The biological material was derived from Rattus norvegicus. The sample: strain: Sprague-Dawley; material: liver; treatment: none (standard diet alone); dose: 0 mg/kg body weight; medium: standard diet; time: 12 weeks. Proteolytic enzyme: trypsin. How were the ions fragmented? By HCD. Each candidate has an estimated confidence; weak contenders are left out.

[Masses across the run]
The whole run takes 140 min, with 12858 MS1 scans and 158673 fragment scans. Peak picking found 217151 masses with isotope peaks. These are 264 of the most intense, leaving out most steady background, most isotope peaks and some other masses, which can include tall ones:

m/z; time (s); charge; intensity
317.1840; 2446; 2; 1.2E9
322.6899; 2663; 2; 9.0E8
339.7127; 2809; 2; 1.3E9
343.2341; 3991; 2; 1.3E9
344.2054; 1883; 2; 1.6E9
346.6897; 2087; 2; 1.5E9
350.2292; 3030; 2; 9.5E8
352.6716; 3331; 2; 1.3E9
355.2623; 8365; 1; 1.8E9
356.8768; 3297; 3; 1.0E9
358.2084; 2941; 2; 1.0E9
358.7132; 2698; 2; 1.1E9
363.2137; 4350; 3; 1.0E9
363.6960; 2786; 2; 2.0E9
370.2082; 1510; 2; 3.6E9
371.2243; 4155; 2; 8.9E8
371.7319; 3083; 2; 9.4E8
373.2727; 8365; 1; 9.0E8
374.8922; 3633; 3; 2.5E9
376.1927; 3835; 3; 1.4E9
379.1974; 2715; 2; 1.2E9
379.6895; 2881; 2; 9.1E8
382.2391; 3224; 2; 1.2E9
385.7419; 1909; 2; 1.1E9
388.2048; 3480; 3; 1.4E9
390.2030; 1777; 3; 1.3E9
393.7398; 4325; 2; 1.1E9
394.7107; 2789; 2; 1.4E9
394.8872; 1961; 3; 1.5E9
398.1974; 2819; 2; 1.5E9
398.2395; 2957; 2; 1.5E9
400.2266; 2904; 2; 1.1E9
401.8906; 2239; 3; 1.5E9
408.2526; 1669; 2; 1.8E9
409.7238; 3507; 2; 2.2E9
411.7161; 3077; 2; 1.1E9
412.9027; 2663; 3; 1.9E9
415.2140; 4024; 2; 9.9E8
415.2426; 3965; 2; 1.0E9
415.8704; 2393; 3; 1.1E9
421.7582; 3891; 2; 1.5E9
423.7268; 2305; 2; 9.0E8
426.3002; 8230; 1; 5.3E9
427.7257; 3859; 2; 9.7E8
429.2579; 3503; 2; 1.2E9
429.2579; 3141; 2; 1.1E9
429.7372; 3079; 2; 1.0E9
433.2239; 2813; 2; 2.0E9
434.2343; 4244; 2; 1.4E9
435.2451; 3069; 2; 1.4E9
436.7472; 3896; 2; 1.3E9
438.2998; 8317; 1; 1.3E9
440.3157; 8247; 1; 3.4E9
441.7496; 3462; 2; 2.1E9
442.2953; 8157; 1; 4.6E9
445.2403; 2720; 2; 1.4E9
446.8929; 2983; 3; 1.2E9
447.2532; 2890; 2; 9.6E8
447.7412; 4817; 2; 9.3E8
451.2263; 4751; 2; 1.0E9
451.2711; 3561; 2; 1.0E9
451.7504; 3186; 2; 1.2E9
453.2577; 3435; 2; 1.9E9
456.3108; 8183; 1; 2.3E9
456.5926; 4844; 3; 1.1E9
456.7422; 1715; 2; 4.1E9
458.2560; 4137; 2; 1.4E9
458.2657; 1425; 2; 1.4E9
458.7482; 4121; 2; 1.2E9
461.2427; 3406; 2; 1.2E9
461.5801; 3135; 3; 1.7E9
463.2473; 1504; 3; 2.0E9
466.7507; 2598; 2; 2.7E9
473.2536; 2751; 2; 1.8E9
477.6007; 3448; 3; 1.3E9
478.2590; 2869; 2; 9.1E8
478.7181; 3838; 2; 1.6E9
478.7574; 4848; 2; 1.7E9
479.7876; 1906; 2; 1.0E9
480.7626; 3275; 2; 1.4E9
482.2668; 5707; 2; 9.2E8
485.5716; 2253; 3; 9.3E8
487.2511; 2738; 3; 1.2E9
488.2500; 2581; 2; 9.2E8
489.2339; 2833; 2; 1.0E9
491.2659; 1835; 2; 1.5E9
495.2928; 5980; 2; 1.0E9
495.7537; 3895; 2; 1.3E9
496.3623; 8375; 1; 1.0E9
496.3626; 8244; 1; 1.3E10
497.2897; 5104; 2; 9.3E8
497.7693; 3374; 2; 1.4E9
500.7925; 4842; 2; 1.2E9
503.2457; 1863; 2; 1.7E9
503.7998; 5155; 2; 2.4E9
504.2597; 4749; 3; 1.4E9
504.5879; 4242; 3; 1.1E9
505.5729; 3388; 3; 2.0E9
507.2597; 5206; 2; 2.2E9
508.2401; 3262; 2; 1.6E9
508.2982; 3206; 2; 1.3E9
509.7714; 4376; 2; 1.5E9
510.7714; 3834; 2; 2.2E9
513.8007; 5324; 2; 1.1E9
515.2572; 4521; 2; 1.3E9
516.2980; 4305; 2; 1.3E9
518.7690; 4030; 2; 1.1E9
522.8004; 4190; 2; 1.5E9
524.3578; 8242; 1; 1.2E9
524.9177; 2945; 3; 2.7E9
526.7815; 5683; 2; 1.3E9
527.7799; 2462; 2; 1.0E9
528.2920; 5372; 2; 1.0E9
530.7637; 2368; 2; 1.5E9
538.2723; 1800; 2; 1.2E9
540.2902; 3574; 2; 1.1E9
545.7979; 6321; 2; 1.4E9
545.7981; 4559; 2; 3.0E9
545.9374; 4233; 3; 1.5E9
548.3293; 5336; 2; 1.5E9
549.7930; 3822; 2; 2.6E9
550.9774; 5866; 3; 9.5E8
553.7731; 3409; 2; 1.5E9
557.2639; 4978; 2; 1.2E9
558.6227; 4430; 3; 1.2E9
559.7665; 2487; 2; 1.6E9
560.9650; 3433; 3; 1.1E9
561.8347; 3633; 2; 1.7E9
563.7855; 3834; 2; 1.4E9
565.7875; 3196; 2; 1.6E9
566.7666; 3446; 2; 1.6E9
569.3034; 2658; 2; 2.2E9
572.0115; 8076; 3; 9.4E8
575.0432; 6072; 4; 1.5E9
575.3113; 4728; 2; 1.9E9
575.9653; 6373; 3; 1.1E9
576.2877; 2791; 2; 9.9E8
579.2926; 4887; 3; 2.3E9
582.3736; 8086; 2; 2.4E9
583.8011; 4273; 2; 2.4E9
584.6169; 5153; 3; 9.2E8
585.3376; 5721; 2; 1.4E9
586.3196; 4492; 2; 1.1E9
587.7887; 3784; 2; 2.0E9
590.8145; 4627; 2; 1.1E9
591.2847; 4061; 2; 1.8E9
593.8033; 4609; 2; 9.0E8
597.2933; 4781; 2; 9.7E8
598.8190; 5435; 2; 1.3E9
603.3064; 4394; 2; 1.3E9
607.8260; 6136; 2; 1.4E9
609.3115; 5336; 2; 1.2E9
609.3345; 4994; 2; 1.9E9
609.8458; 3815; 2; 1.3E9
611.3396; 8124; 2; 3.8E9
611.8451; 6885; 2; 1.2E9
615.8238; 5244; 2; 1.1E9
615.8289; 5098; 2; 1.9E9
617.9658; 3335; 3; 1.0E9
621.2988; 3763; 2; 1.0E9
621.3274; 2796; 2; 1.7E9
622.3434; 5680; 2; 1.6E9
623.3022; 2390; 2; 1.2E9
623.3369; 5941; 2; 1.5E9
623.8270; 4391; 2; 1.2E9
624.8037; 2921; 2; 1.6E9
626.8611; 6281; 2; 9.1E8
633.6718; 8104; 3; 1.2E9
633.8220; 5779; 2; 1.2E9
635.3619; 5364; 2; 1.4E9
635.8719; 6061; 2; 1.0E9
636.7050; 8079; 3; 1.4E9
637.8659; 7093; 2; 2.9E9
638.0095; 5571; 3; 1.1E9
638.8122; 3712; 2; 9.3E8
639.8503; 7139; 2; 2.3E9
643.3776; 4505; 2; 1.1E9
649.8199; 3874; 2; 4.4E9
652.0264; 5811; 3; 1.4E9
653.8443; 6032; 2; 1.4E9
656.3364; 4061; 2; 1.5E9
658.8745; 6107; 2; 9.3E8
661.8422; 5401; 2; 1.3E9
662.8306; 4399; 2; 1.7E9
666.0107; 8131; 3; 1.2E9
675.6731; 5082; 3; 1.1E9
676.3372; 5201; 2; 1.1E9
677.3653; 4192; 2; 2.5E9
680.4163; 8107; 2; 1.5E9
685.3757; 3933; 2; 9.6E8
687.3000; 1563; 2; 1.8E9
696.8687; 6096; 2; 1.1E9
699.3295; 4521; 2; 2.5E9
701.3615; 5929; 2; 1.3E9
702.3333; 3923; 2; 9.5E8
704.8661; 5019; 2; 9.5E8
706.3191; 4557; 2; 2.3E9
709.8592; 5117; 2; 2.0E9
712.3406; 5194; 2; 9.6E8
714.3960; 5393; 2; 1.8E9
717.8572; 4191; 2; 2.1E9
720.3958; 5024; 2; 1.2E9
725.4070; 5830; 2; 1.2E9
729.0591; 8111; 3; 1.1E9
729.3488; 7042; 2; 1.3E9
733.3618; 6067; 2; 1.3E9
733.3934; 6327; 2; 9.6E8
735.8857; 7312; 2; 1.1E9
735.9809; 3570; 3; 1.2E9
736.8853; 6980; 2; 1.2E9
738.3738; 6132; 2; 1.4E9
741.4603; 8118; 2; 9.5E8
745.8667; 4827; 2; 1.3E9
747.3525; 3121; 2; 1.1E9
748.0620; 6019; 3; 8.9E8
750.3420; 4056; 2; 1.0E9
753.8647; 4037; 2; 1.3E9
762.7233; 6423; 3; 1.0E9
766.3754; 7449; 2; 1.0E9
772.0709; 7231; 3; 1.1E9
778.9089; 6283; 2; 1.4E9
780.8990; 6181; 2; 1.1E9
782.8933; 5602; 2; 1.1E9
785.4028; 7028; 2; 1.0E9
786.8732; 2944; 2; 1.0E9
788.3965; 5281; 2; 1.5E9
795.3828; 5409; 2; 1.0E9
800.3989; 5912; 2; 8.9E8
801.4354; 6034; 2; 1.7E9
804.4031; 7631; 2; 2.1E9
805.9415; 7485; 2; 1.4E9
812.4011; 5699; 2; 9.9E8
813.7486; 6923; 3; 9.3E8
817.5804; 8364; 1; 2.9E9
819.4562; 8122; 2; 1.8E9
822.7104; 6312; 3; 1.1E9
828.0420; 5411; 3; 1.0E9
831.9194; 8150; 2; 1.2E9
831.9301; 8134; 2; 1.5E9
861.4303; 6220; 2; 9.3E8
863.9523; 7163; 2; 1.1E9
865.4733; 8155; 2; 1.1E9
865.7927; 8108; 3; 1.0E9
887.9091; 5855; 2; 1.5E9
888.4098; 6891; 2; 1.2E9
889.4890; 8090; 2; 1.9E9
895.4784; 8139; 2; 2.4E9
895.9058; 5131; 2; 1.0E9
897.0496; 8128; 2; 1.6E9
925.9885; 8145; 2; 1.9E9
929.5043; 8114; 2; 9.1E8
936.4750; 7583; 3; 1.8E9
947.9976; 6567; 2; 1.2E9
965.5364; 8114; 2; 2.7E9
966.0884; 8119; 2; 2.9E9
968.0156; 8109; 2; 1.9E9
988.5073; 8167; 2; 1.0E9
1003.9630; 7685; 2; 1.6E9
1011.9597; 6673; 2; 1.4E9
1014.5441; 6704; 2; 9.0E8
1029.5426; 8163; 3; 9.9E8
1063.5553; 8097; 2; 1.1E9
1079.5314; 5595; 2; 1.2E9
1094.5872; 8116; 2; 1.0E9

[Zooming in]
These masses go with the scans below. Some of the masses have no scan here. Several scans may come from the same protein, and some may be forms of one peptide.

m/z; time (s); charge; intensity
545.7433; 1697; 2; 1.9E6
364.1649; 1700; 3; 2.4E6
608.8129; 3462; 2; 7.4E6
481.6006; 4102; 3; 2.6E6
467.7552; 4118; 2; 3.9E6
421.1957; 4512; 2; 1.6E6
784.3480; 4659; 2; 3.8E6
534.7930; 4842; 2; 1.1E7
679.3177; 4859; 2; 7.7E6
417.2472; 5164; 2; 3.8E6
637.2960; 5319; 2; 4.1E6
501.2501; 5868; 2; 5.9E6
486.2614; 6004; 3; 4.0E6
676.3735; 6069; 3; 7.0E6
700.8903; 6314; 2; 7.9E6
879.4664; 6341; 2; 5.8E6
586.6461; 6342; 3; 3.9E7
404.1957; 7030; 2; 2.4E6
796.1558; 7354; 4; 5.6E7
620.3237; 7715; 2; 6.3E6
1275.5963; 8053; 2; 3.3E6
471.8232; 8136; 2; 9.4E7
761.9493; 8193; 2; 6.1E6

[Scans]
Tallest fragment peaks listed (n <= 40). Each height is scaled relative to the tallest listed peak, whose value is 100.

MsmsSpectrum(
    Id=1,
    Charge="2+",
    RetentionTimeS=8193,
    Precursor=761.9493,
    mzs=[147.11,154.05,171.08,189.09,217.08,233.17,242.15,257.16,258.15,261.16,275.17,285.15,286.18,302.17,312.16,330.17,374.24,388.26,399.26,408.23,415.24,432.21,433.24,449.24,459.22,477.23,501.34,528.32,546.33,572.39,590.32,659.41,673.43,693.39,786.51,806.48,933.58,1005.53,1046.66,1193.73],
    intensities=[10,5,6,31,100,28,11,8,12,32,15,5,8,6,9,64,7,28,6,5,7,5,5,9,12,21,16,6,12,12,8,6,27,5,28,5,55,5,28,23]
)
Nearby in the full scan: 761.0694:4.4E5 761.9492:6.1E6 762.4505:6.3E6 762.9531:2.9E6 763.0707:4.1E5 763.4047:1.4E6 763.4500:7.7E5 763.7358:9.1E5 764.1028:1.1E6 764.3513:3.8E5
Match: SEIFLFLTAILQK (99%)
Protein: unspecific monooxygenase (Cyp2t1, E9PSZ7)
Fragment ions: y1+ 147.11; a2+ 189.09; b2+ 217.08; internal IF-CO 233.17; internal LQ 242.15; y2-H2O+ 257.16; y2-NH3+ 258.15; internal IF 261.16; y2+ 275.17; internal LTA 286.18; a3+ 302.17; b3-H2O+ 312.16; b3+ 330.17; internal IFL 374.24; y3+ 388.26; internal LTAI 399.26; internal FLF 408.23; internal FLTA 433.24; a4+ 449.24; b4-H2O+ 459.22; b4+ 477.23; y4+ 501.34; b5+ 590.32; y6+ 673.43; y7+ 786.51; y8+ 933.58; y9+ 1046.66; y10+ 1193.73

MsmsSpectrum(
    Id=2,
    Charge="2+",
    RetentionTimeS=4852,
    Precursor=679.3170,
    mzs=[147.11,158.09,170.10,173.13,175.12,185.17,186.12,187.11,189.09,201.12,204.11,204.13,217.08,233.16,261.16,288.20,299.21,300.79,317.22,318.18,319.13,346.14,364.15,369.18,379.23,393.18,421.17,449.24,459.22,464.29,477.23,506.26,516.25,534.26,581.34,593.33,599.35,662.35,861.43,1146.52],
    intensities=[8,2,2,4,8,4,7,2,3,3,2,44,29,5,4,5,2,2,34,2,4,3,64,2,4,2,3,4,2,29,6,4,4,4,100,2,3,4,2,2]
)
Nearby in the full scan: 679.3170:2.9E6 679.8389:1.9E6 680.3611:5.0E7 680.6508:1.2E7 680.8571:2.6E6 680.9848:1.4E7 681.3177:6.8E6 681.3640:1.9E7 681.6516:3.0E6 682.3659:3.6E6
Match: no confident match

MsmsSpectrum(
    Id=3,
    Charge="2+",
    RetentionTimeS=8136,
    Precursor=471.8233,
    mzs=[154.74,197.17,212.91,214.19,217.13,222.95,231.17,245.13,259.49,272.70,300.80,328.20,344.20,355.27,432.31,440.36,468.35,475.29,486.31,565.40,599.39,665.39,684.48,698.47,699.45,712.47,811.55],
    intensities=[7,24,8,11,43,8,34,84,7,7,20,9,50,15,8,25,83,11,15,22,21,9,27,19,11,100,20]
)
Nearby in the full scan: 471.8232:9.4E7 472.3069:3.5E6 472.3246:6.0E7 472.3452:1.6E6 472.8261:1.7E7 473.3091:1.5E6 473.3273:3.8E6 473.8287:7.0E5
Match: KILIPFVL (99%)
Protein: GPI ethanolamine phosphate transferase 1 (Pign, A6JST6)
Fragment ions: a2+ 214.19; internal PF-CO 217.13; y2+ 231.17; internal PF 245.13; internal PFV 344.20; b3+ 355.27; a4+ 440.36; b4+ 468.35; y4+ 475.29; a6+ 684.48; b6+ 712.47; b7+ 811.55

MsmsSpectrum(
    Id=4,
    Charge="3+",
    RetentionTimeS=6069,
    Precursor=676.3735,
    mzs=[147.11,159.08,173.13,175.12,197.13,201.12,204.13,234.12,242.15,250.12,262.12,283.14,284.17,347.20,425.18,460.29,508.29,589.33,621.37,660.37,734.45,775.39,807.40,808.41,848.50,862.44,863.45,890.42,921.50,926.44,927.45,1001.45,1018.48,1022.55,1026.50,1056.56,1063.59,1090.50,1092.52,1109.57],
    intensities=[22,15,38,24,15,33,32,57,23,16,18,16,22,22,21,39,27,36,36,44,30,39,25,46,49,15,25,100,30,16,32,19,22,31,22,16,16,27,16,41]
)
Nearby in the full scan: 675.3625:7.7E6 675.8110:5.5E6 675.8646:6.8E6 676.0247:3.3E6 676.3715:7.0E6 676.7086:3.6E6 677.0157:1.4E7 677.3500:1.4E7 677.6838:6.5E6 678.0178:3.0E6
Match: LRAPPNATLEHFYLTVGK (60%); or something else (40%)
Protein: Ceramide synthase 2 (Cers2, G3V8V4), if the peptide is right
Fragment ions: y1+ 147.11; y2+ 204.13; b10+ 1063.59
Likely co-fragmented peptide: SAIVHLINYQDDAELATR [z=3] - b2+ 159.08; y1+ 175.12; y3+ 347.20; y4+ 460.29; b5+ 508.29; y5+ 589.33; b6+ 621.37; y6+ 660.37; b7+ 734.45; y7+ 775.39; b8+ 848.50; y8+ 890.42; y9+ 1018.48

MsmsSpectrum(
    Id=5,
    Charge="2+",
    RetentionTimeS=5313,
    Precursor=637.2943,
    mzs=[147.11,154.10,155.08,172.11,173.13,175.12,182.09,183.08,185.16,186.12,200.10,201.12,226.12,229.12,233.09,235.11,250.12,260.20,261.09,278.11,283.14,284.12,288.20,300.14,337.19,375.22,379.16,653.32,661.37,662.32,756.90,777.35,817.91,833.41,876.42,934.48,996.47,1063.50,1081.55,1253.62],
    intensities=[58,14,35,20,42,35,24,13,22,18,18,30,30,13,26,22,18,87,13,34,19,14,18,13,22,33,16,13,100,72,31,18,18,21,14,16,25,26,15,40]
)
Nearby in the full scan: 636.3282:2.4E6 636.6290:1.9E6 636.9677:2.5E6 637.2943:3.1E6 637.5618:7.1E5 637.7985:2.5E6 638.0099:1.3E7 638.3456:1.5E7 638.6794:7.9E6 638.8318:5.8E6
Match: YNYGDPEFLR (99%)
Protein: unspecific monooxygenase (Cyp2t1, E9PSZ7)
Fragment ions: y1+ 175.12; a2+ 250.12; b2-NH3+ 261.09; b2+ 278.11; y2+ 288.20; y5+ 661.37; y7+ 833.41; y8+ 996.47

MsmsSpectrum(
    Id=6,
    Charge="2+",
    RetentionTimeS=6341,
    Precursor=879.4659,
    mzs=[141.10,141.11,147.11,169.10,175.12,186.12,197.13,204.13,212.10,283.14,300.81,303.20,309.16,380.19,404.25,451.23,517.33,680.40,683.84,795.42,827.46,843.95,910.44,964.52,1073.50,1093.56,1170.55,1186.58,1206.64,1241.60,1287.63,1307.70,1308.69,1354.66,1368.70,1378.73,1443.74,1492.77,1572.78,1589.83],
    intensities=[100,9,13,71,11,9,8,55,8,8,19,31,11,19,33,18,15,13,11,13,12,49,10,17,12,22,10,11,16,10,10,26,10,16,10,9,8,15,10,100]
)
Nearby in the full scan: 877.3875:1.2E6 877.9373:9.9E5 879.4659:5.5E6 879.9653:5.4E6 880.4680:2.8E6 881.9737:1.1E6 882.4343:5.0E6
Match: APPNATLEHFYLTVGK (99%)
Protein: Ceramide synthase 2 (Cers2, G3V8V4)
Fragment ions: a2+ 141.10; y1+ 147.11; b2+ 169.10; y2-H2O+ 186.12; y2+ 204.13; internal PN 212.10; internal PNA 283.14; y3+ 303.20; internal PPN 309.16; b4+ 380.19; y4+ 404.25; b5+ 451.23; y5+ 517.33; y6+ 680.40; y14++ 795.42; y7+ 827.46; y15++ 843.95; y8+ 964.52; y9+ 1093.56; y10+ 1206.64; b11+ 1241.60; y11+ 1307.70; b12+ 1354.66; y12+ 1378.73; y13+ 1492.77; y14-NH3+ 1572.78; y14+ 1589.83

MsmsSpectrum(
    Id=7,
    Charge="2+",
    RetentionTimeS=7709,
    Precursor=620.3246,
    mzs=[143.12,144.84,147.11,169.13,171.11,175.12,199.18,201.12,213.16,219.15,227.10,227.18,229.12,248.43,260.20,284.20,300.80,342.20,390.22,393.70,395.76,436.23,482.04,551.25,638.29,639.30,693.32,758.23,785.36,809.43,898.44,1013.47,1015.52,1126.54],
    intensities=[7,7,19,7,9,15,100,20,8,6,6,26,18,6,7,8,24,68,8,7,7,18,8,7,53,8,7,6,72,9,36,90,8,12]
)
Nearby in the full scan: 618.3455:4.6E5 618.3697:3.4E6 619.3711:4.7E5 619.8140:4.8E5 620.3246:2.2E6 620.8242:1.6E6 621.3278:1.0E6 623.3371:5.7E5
Match: LLDLFSDNFR (99%)
Protein: unspecific monooxygenase (Cyp2t1, E9PSZ7)
Fragment ions: y1+ 175.12; a2+ 199.18; internal LD-CO 201.12; b2+ 227.18; internal LD 229.12; b3+ 342.20; y3+ 436.23; y4+ 551.25; y5+ 638.29; y6+ 785.36; y7+ 898.44; y8+ 1013.47; y9+ 1126.54

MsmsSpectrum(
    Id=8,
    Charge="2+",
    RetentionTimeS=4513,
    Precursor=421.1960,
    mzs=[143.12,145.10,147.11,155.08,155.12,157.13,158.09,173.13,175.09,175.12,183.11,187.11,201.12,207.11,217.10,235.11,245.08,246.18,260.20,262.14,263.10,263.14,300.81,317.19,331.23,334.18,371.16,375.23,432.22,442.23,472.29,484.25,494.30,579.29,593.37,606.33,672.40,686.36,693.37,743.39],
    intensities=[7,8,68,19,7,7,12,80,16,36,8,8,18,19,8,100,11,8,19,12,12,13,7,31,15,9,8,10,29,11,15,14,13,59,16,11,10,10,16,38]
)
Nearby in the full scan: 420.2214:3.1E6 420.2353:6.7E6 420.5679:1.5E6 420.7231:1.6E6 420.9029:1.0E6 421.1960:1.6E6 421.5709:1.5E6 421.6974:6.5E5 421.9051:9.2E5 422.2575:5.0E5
Match: DFFDAAR (95%)
Protein: GPI ethanolamine phosphate transferase 1 (Pign, A6JST6)
Fragment ions: y1-NH3+ 158.09; y1+ 175.12; a2+ 235.11; b2+ 263.10; y3+ 317.19; y4+ 432.22; y5+ 579.29

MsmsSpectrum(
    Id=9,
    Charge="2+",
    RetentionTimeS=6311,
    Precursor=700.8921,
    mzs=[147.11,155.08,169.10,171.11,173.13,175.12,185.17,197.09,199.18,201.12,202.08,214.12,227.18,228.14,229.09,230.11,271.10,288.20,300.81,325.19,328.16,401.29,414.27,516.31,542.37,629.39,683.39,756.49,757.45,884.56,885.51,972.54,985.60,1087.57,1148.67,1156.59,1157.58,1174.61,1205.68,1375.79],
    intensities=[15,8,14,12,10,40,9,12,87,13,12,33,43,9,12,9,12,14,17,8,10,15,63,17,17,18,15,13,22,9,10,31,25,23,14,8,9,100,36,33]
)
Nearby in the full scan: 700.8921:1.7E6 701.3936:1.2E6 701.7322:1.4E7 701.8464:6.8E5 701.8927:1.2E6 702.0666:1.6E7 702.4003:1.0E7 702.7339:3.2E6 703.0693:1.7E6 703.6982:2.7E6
Match: LLSDSQQLDILR (99%)
Protein: GPI ethanolamine phosphate transferase 1 (Pign, A6JST6)
Fragment ions: internal LS-CO 173.13; y1+ 175.12; a2+ 199.18; internal LS 201.12; b2+ 227.18; y2+ 288.20; y3+ 401.29; y4+ 516.31; y5+ 629.39; y6+ 757.45; y7+ 885.51; y8+ 972.54; y9+ 1087.57; y10-H2O+ 1156.59; y10-NH3+ 1157.58; y10+ 1174.61

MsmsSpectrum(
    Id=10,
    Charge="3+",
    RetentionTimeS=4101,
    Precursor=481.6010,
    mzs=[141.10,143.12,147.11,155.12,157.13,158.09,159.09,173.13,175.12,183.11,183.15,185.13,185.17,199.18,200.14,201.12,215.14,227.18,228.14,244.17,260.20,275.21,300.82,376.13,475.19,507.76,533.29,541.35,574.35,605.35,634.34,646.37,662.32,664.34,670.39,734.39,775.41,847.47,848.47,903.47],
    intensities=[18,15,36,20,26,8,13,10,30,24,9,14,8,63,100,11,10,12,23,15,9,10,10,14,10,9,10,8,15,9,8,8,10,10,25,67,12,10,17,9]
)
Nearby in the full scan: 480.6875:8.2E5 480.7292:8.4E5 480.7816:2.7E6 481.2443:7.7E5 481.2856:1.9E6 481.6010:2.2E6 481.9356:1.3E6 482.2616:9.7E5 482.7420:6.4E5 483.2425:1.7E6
Match: NIAIQQELEKEK (99%)
Protein: STAM-binding protein (Stambp, Q8R424)
Fragment ions: y1+ 147.11; a2+ 200.14; b2+ 228.14; y8-NH3++ 507.76; y4+ 533.29; y5+ 646.37; y6+ 775.41; y7+ 903.47

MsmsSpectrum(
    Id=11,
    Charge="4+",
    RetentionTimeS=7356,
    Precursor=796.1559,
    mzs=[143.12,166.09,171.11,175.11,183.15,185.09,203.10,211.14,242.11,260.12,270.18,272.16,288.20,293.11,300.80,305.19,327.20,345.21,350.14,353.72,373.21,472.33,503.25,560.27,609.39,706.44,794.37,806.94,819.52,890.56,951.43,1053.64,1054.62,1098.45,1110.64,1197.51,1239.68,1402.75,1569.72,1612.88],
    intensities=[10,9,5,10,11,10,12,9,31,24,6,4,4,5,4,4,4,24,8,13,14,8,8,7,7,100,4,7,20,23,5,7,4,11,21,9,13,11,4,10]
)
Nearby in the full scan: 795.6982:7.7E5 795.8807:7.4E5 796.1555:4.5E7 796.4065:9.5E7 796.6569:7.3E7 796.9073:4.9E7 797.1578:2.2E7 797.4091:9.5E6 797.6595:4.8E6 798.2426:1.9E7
Match: TTGIVM[Oxidation]D[Dehydrated]SGDGVTHTVPIYEGYALPHAILR (10%); or TTGIVM[Oxidation]DSGD[Dehydrated]GVTHTVPIYEGYALPHAILR (10%); or TTGIVM[Oxidation]DSGDGVTHT[Dehydrated]VPIYEGYALPHAILR (5%); or TTGIVM[Oxidation]DSGDGVT[Dehydrated]HTVPIYEGYALPHAILR (5%); or something else (70%)
Protein: Actin, cytoplasmic 2 (Actg1, P63259) (or a close relative), if the peptide is right
Fragment ions (top candidate): internal GI-CO 143.12; internal GI 171.11; a2+ 175.11; internal PI-CO 183.15; b2-H2O+ 185.09; b2+ 203.10; internal PI 211.14; b3-H2O+ 242.11; b3+ 260.12; internal GIV 270.18; internal TGI 272.16; y2+ 288.20; internal YE 293.11; y5++ 305.19; y6-NH3++ 345.21; internal YEG 350.14; y6++ 353.72; b4+ 373.21; internal PIYE 503.25; internal PIYEG 560.27; y5+ 609.39; y6+ 706.44; y14++ 806.94; y7+ 819.52; y8+ 890.56; y10+ 1110.64; y11+ 1239.68; y12+ 1402.75; b16+ 1569.72; y14+ 1612.88

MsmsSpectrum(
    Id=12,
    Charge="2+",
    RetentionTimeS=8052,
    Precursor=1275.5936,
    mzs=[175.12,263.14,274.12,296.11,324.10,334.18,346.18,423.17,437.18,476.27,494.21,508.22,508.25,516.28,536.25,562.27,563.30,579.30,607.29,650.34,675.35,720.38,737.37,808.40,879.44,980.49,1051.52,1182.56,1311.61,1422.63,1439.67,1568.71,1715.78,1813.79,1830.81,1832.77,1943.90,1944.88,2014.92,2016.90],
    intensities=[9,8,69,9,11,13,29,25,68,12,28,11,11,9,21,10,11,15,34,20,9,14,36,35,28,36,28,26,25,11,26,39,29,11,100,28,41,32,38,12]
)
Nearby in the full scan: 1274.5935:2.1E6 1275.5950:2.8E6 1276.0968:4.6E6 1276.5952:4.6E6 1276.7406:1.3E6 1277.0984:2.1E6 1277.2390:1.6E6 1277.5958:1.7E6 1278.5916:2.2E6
Match: LC[Carbamidomethyl]YVALDFEQEMATAASSSSLEK (99%)
Protein: Actin, cytoplasmic 2 (Actg1, P63259) (or a close relative)
Fragment ions: internal YV 263.14; b2+ 274.12; internal C[Carbamidomethyl]Y-CO 296.11; internal C[Carbamidomethyl]Y 324.10; internal YVA 334.18; internal C[Carbamidomethyl]YV 423.17; b3+ 437.18; y4+ 476.27; internal C[Carbamidomethyl]YVA 494.21; b4+ 536.25; y5+ 563.30; a5+ 579.30; b5+ 607.29; y6+ 650.34; b6+ 720.38; y7+ 737.37; y8+ 808.40; y9+ 879.44; y10+ 980.49; y11+ 1051.52; y12+ 1182.56; y13+ 1311.61; y14-NH3+ 1422.63; y14+ 1439.67; y15+ 1568.71; y16+ 1715.78; y17+ 1830.81; y18+ 1943.90; y19+ 2014.92

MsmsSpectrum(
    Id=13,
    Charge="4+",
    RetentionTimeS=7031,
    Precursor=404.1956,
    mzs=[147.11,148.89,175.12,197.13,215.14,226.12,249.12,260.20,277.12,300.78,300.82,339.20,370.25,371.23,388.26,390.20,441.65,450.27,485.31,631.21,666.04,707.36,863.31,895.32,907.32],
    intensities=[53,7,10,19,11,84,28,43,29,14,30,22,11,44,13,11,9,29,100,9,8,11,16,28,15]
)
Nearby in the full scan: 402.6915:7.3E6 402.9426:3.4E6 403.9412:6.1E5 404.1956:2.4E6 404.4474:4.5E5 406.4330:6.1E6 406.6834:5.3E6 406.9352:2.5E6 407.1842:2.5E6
Match: no confident match

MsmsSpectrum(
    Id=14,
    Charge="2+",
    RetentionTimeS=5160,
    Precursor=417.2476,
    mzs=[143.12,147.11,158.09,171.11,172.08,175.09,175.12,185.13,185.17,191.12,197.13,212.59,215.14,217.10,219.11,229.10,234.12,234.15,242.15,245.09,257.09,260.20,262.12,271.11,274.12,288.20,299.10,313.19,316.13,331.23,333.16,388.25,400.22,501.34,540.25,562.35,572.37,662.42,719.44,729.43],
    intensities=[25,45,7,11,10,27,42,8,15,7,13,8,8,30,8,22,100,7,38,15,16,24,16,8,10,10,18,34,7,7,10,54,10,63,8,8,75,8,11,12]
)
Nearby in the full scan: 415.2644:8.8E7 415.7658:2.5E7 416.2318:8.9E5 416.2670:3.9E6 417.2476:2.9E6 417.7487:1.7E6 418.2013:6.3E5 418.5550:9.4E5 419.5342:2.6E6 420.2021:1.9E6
Match: NFALGALK (99%)
Protein: unspecific monooxygenase (Cyp2t1, E9PSZ7)
Fragment ions: internal LG-CO 143.12; y1+ 147.11; internal LG 171.11; internal AL 185.13; internal FA-CO 191.12; internal FA 219.11; a2+ 234.12; internal ALG 242.15; b2-NH3+ 245.09; y2+ 260.20; b2+ 262.12; internal ALGA 313.19; b3-NH3+ 316.13; y3+ 331.23; b3+ 333.16; y4+ 388.25; y5+ 501.34; y6+ 572.37; y7+ 719.44

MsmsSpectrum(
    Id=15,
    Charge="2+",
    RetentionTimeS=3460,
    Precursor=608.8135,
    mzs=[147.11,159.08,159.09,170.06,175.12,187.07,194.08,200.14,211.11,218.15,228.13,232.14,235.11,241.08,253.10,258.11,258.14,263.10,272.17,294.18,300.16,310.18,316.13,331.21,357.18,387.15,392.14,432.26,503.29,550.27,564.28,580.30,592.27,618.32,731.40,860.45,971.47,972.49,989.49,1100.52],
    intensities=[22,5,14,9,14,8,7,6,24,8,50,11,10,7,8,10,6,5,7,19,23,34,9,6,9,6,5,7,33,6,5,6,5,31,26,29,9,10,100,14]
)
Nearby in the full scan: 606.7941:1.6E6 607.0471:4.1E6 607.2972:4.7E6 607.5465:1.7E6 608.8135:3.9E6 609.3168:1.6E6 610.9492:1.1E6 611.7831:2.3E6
Match: VQEELDATVGR (99%)
Protein: unspecific monooxygenase (Cyp2t1, E9PSZ7)
Fragment ions: internal DA-CO 159.08; y1+ 175.12; internal DA 187.07; a2+ 200.14; b2-NH3+ 211.11; b2+ 228.13; y2+ 232.14; internal QE 258.11; internal TVG 258.14; internal LDA 300.16; y3+ 331.21; b3+ 357.18; internal QEE 387.15; y4+ 432.26; y5+ 503.29; y10-H2O++ 550.27; y6+ 618.32; y7+ 731.40; y8+ 860.45; y9-H2O+ 971.47; y9+ 989.49; y10-NH3+ 1100.52

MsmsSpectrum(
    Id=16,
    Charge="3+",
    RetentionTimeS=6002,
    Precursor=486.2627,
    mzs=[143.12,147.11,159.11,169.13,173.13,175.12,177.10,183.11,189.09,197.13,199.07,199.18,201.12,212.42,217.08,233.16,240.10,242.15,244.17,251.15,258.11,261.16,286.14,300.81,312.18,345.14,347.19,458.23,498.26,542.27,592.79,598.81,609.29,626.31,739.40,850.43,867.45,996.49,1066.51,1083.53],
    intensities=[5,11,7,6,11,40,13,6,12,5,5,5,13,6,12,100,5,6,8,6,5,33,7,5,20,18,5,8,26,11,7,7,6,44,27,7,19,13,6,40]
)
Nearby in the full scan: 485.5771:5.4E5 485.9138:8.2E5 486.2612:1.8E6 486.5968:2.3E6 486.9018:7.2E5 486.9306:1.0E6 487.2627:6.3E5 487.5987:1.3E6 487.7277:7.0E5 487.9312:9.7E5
Match: LFISEQIQWHR (99%)
Protein: unspecific monooxygenase (Cyp2t1, E9PSZ7)
Fragment ions: internal IS-CO 173.13; y1+ 175.12; internal IS-H2O 183.11; internal SE-CO 189.09; internal SE-H2O 199.07; internal IS 201.12; internal SE 217.08; a2+ 233.16; internal EQ-H2O 240.10; internal QI 242.15; internal EQ 258.11; b2+ 261.16; y2+ 312.18; internal SEQ 345.14; internal ISEQ 458.23; y3+ 498.26; y8++ 542.27; y9++ 598.81; y4-NH3+ 609.29; y4+ 626.31; y5+ 739.40; y6-NH3+ 850.43; y6+ 867.45; y7+ 996.49; y8-NH3+ 1066.51; y8+ 1083.53

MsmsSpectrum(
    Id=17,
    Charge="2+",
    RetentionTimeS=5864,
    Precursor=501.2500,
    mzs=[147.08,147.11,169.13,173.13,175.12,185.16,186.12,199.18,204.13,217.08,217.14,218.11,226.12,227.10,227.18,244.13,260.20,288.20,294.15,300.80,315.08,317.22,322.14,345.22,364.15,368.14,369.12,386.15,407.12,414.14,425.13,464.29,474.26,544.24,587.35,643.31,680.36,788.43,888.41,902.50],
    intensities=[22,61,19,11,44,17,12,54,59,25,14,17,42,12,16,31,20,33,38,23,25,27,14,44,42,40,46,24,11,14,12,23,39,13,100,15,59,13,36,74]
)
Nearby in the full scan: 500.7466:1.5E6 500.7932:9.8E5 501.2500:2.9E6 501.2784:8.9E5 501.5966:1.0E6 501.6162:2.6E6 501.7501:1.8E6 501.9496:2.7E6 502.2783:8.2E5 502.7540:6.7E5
Match: no peptide assigned

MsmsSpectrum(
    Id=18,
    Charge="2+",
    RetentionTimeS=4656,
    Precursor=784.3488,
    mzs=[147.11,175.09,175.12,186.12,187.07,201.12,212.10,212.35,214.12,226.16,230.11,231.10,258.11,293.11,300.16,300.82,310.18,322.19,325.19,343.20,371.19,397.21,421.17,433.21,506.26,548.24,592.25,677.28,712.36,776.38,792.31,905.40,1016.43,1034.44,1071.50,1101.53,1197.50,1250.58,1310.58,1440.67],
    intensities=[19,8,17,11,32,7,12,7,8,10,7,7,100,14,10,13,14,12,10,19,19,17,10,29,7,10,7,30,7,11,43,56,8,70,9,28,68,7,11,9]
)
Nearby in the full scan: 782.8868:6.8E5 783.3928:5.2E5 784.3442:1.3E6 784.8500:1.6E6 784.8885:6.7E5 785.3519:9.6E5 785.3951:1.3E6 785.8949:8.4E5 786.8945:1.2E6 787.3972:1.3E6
Match: ADALYELDEDGNSR (99%)
Protein: GPI ethanolamine phosphate transferase 1 (Pign, A6JST6)
Fragment ions: y1+ 175.12; b2+ 187.07; a3+ 230.11; b3+ 258.11; internal YE 293.11; internal DAL 300.16; a4+ 343.20; b4+ 371.19; y4+ 433.21; y5+ 548.24; y6+ 677.28; b7+ 776.38; y7+ 792.31; y8+ 905.40; y9-H2O+ 1016.43; y9+ 1034.44; y10+ 1197.50; y11+ 1310.58

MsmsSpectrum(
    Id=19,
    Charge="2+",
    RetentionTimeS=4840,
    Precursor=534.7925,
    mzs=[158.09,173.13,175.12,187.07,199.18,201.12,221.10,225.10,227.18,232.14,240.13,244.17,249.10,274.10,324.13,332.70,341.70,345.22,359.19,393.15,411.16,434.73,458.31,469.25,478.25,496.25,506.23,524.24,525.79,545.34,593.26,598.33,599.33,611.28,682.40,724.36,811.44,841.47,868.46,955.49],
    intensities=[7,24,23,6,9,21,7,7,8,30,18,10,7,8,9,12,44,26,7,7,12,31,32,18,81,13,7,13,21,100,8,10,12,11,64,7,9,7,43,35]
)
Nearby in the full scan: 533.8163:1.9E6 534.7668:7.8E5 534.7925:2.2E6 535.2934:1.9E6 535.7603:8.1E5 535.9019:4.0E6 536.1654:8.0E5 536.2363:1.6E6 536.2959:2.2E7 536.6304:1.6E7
Match: no reliable match

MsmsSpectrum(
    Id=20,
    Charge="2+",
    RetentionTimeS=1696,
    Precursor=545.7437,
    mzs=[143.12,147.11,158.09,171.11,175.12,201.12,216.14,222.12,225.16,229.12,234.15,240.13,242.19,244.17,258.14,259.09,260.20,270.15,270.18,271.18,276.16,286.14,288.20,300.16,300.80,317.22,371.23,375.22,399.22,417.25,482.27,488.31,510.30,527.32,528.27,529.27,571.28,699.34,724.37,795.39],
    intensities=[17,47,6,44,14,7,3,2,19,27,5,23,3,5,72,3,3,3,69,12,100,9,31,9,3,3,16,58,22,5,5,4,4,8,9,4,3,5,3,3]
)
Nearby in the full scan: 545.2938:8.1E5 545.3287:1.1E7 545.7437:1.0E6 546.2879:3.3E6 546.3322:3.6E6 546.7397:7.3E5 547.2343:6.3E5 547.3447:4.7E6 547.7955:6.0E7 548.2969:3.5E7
Match: EDFGAHDATK (90%)
Protein: GPI ethanolamine phosphate transferase 1 (Pign, A6JST6)
Fragment ions: y1+ 147.11; y5+ 571.28; y7+ 699.34

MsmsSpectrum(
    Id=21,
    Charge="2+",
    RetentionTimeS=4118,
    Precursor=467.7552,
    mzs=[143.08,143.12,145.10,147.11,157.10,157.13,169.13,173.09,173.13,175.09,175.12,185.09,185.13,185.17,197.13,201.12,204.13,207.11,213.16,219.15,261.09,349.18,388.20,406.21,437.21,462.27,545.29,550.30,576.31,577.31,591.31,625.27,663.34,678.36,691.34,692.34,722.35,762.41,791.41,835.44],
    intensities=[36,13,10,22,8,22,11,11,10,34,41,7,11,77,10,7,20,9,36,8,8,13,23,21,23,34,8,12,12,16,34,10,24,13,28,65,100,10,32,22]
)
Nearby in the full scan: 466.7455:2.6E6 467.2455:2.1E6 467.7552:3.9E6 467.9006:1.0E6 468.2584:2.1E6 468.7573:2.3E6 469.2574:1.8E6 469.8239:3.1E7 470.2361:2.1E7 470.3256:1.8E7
Match: VLMELSSR (99%)
Protein: unspecific monooxygenase (Cyp2t1, E9PSZ7)
Fragment ions: y1+ 175.12; a2+ 185.17; b2+ 213.16; y3+ 349.18; y4+ 462.27; y5+ 591.31; y6+ 722.35; y7+ 835.44

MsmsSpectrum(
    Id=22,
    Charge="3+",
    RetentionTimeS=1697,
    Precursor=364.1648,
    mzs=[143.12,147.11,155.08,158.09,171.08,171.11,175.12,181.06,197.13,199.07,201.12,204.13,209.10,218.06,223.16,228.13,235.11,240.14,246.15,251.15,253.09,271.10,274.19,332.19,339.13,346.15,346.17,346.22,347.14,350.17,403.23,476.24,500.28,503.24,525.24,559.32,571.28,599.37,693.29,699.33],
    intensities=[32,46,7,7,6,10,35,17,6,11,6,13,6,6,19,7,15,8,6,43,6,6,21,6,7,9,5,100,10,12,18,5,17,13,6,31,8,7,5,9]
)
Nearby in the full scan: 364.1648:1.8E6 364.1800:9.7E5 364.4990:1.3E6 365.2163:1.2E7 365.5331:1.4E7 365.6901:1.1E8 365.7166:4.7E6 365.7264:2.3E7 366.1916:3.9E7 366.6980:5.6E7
The same neutral mass as scan 20, in a different charge state and at about the same time. Recurring here: scan 20's y1+, y5+ and y7+.
Match: EDFGAHDATK (90%)
Protein: GPI ethanolamine phosphate transferase 1 (Pign, A6JST6)
Fragment ions: y1+ 147.11; y4-NH3++ 209.10; y7++ 350.17; y5+ 571.28; y7+ 699.33

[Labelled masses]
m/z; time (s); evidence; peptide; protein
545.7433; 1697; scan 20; EDFGAHDATK; Pign
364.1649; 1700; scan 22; EDFGAHDATK; Pign
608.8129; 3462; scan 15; VQEELDATVGR; Cyp2t1
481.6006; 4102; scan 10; NIAIQQELEKEK; Stambp
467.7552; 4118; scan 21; VLMELSSR; Cyp2t1
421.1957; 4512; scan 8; DFFDAAR; Pign
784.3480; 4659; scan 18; ADALYELDEDGNSR; Pign
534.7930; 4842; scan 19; no label; -
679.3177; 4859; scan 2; no label; -
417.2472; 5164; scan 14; NFALGALK; Cyp2t1
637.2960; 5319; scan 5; YNYGDPEFLR; Cyp2t1
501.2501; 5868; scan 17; no label; -
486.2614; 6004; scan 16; LFISEQIQWHR; Cyp2t1
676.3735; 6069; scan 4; LRAPPNATLEHFYLTVGK (uncertain); Cers2, if the peptide is right
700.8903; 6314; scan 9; LLSDSQQLDILR; Pign
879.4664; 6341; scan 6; APPNATLEHFYLTVGK; Cers2
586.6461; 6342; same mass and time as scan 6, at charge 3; APPNATLEHFYLTVGK; Cers2
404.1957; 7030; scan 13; no label; -
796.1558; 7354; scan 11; TTGIVM[Oxidation]D[Dehydrated]SGDGVTHTVPIYEGYALPHAILR (only a guess); Actg1 (or a close relative), if the peptide is right
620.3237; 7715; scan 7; LLDLFSDNFR; Cyp2t1
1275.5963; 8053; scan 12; LC[Carbamidomethyl]YVALDFEQEMATAASSSSLEK; Actg1 (or a close relative)
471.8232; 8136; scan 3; KILIPFVL; Pign
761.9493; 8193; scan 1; SEIFLFLTAILQK; Cyp2t1

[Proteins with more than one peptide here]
- Scans 1, 5, 7, 14, 15, 16 and 21: 7 peptides of unspecific monooxygenase (Cyp2t1, E9PSZ7). These scans cover residues 68-75, 140-147, 202-221, 257-267, 338-348 and 458-470 of its 505 residues.
- Scans 3, 8, 9, 18, 20 and 22: 5 peptides of GPI ethanolamine phosphate transferase 1 (Pign, A6JST6). These scans cover residues 56-69, 164-173, 184-190, 392-403 and 834-841 of its 931 residues.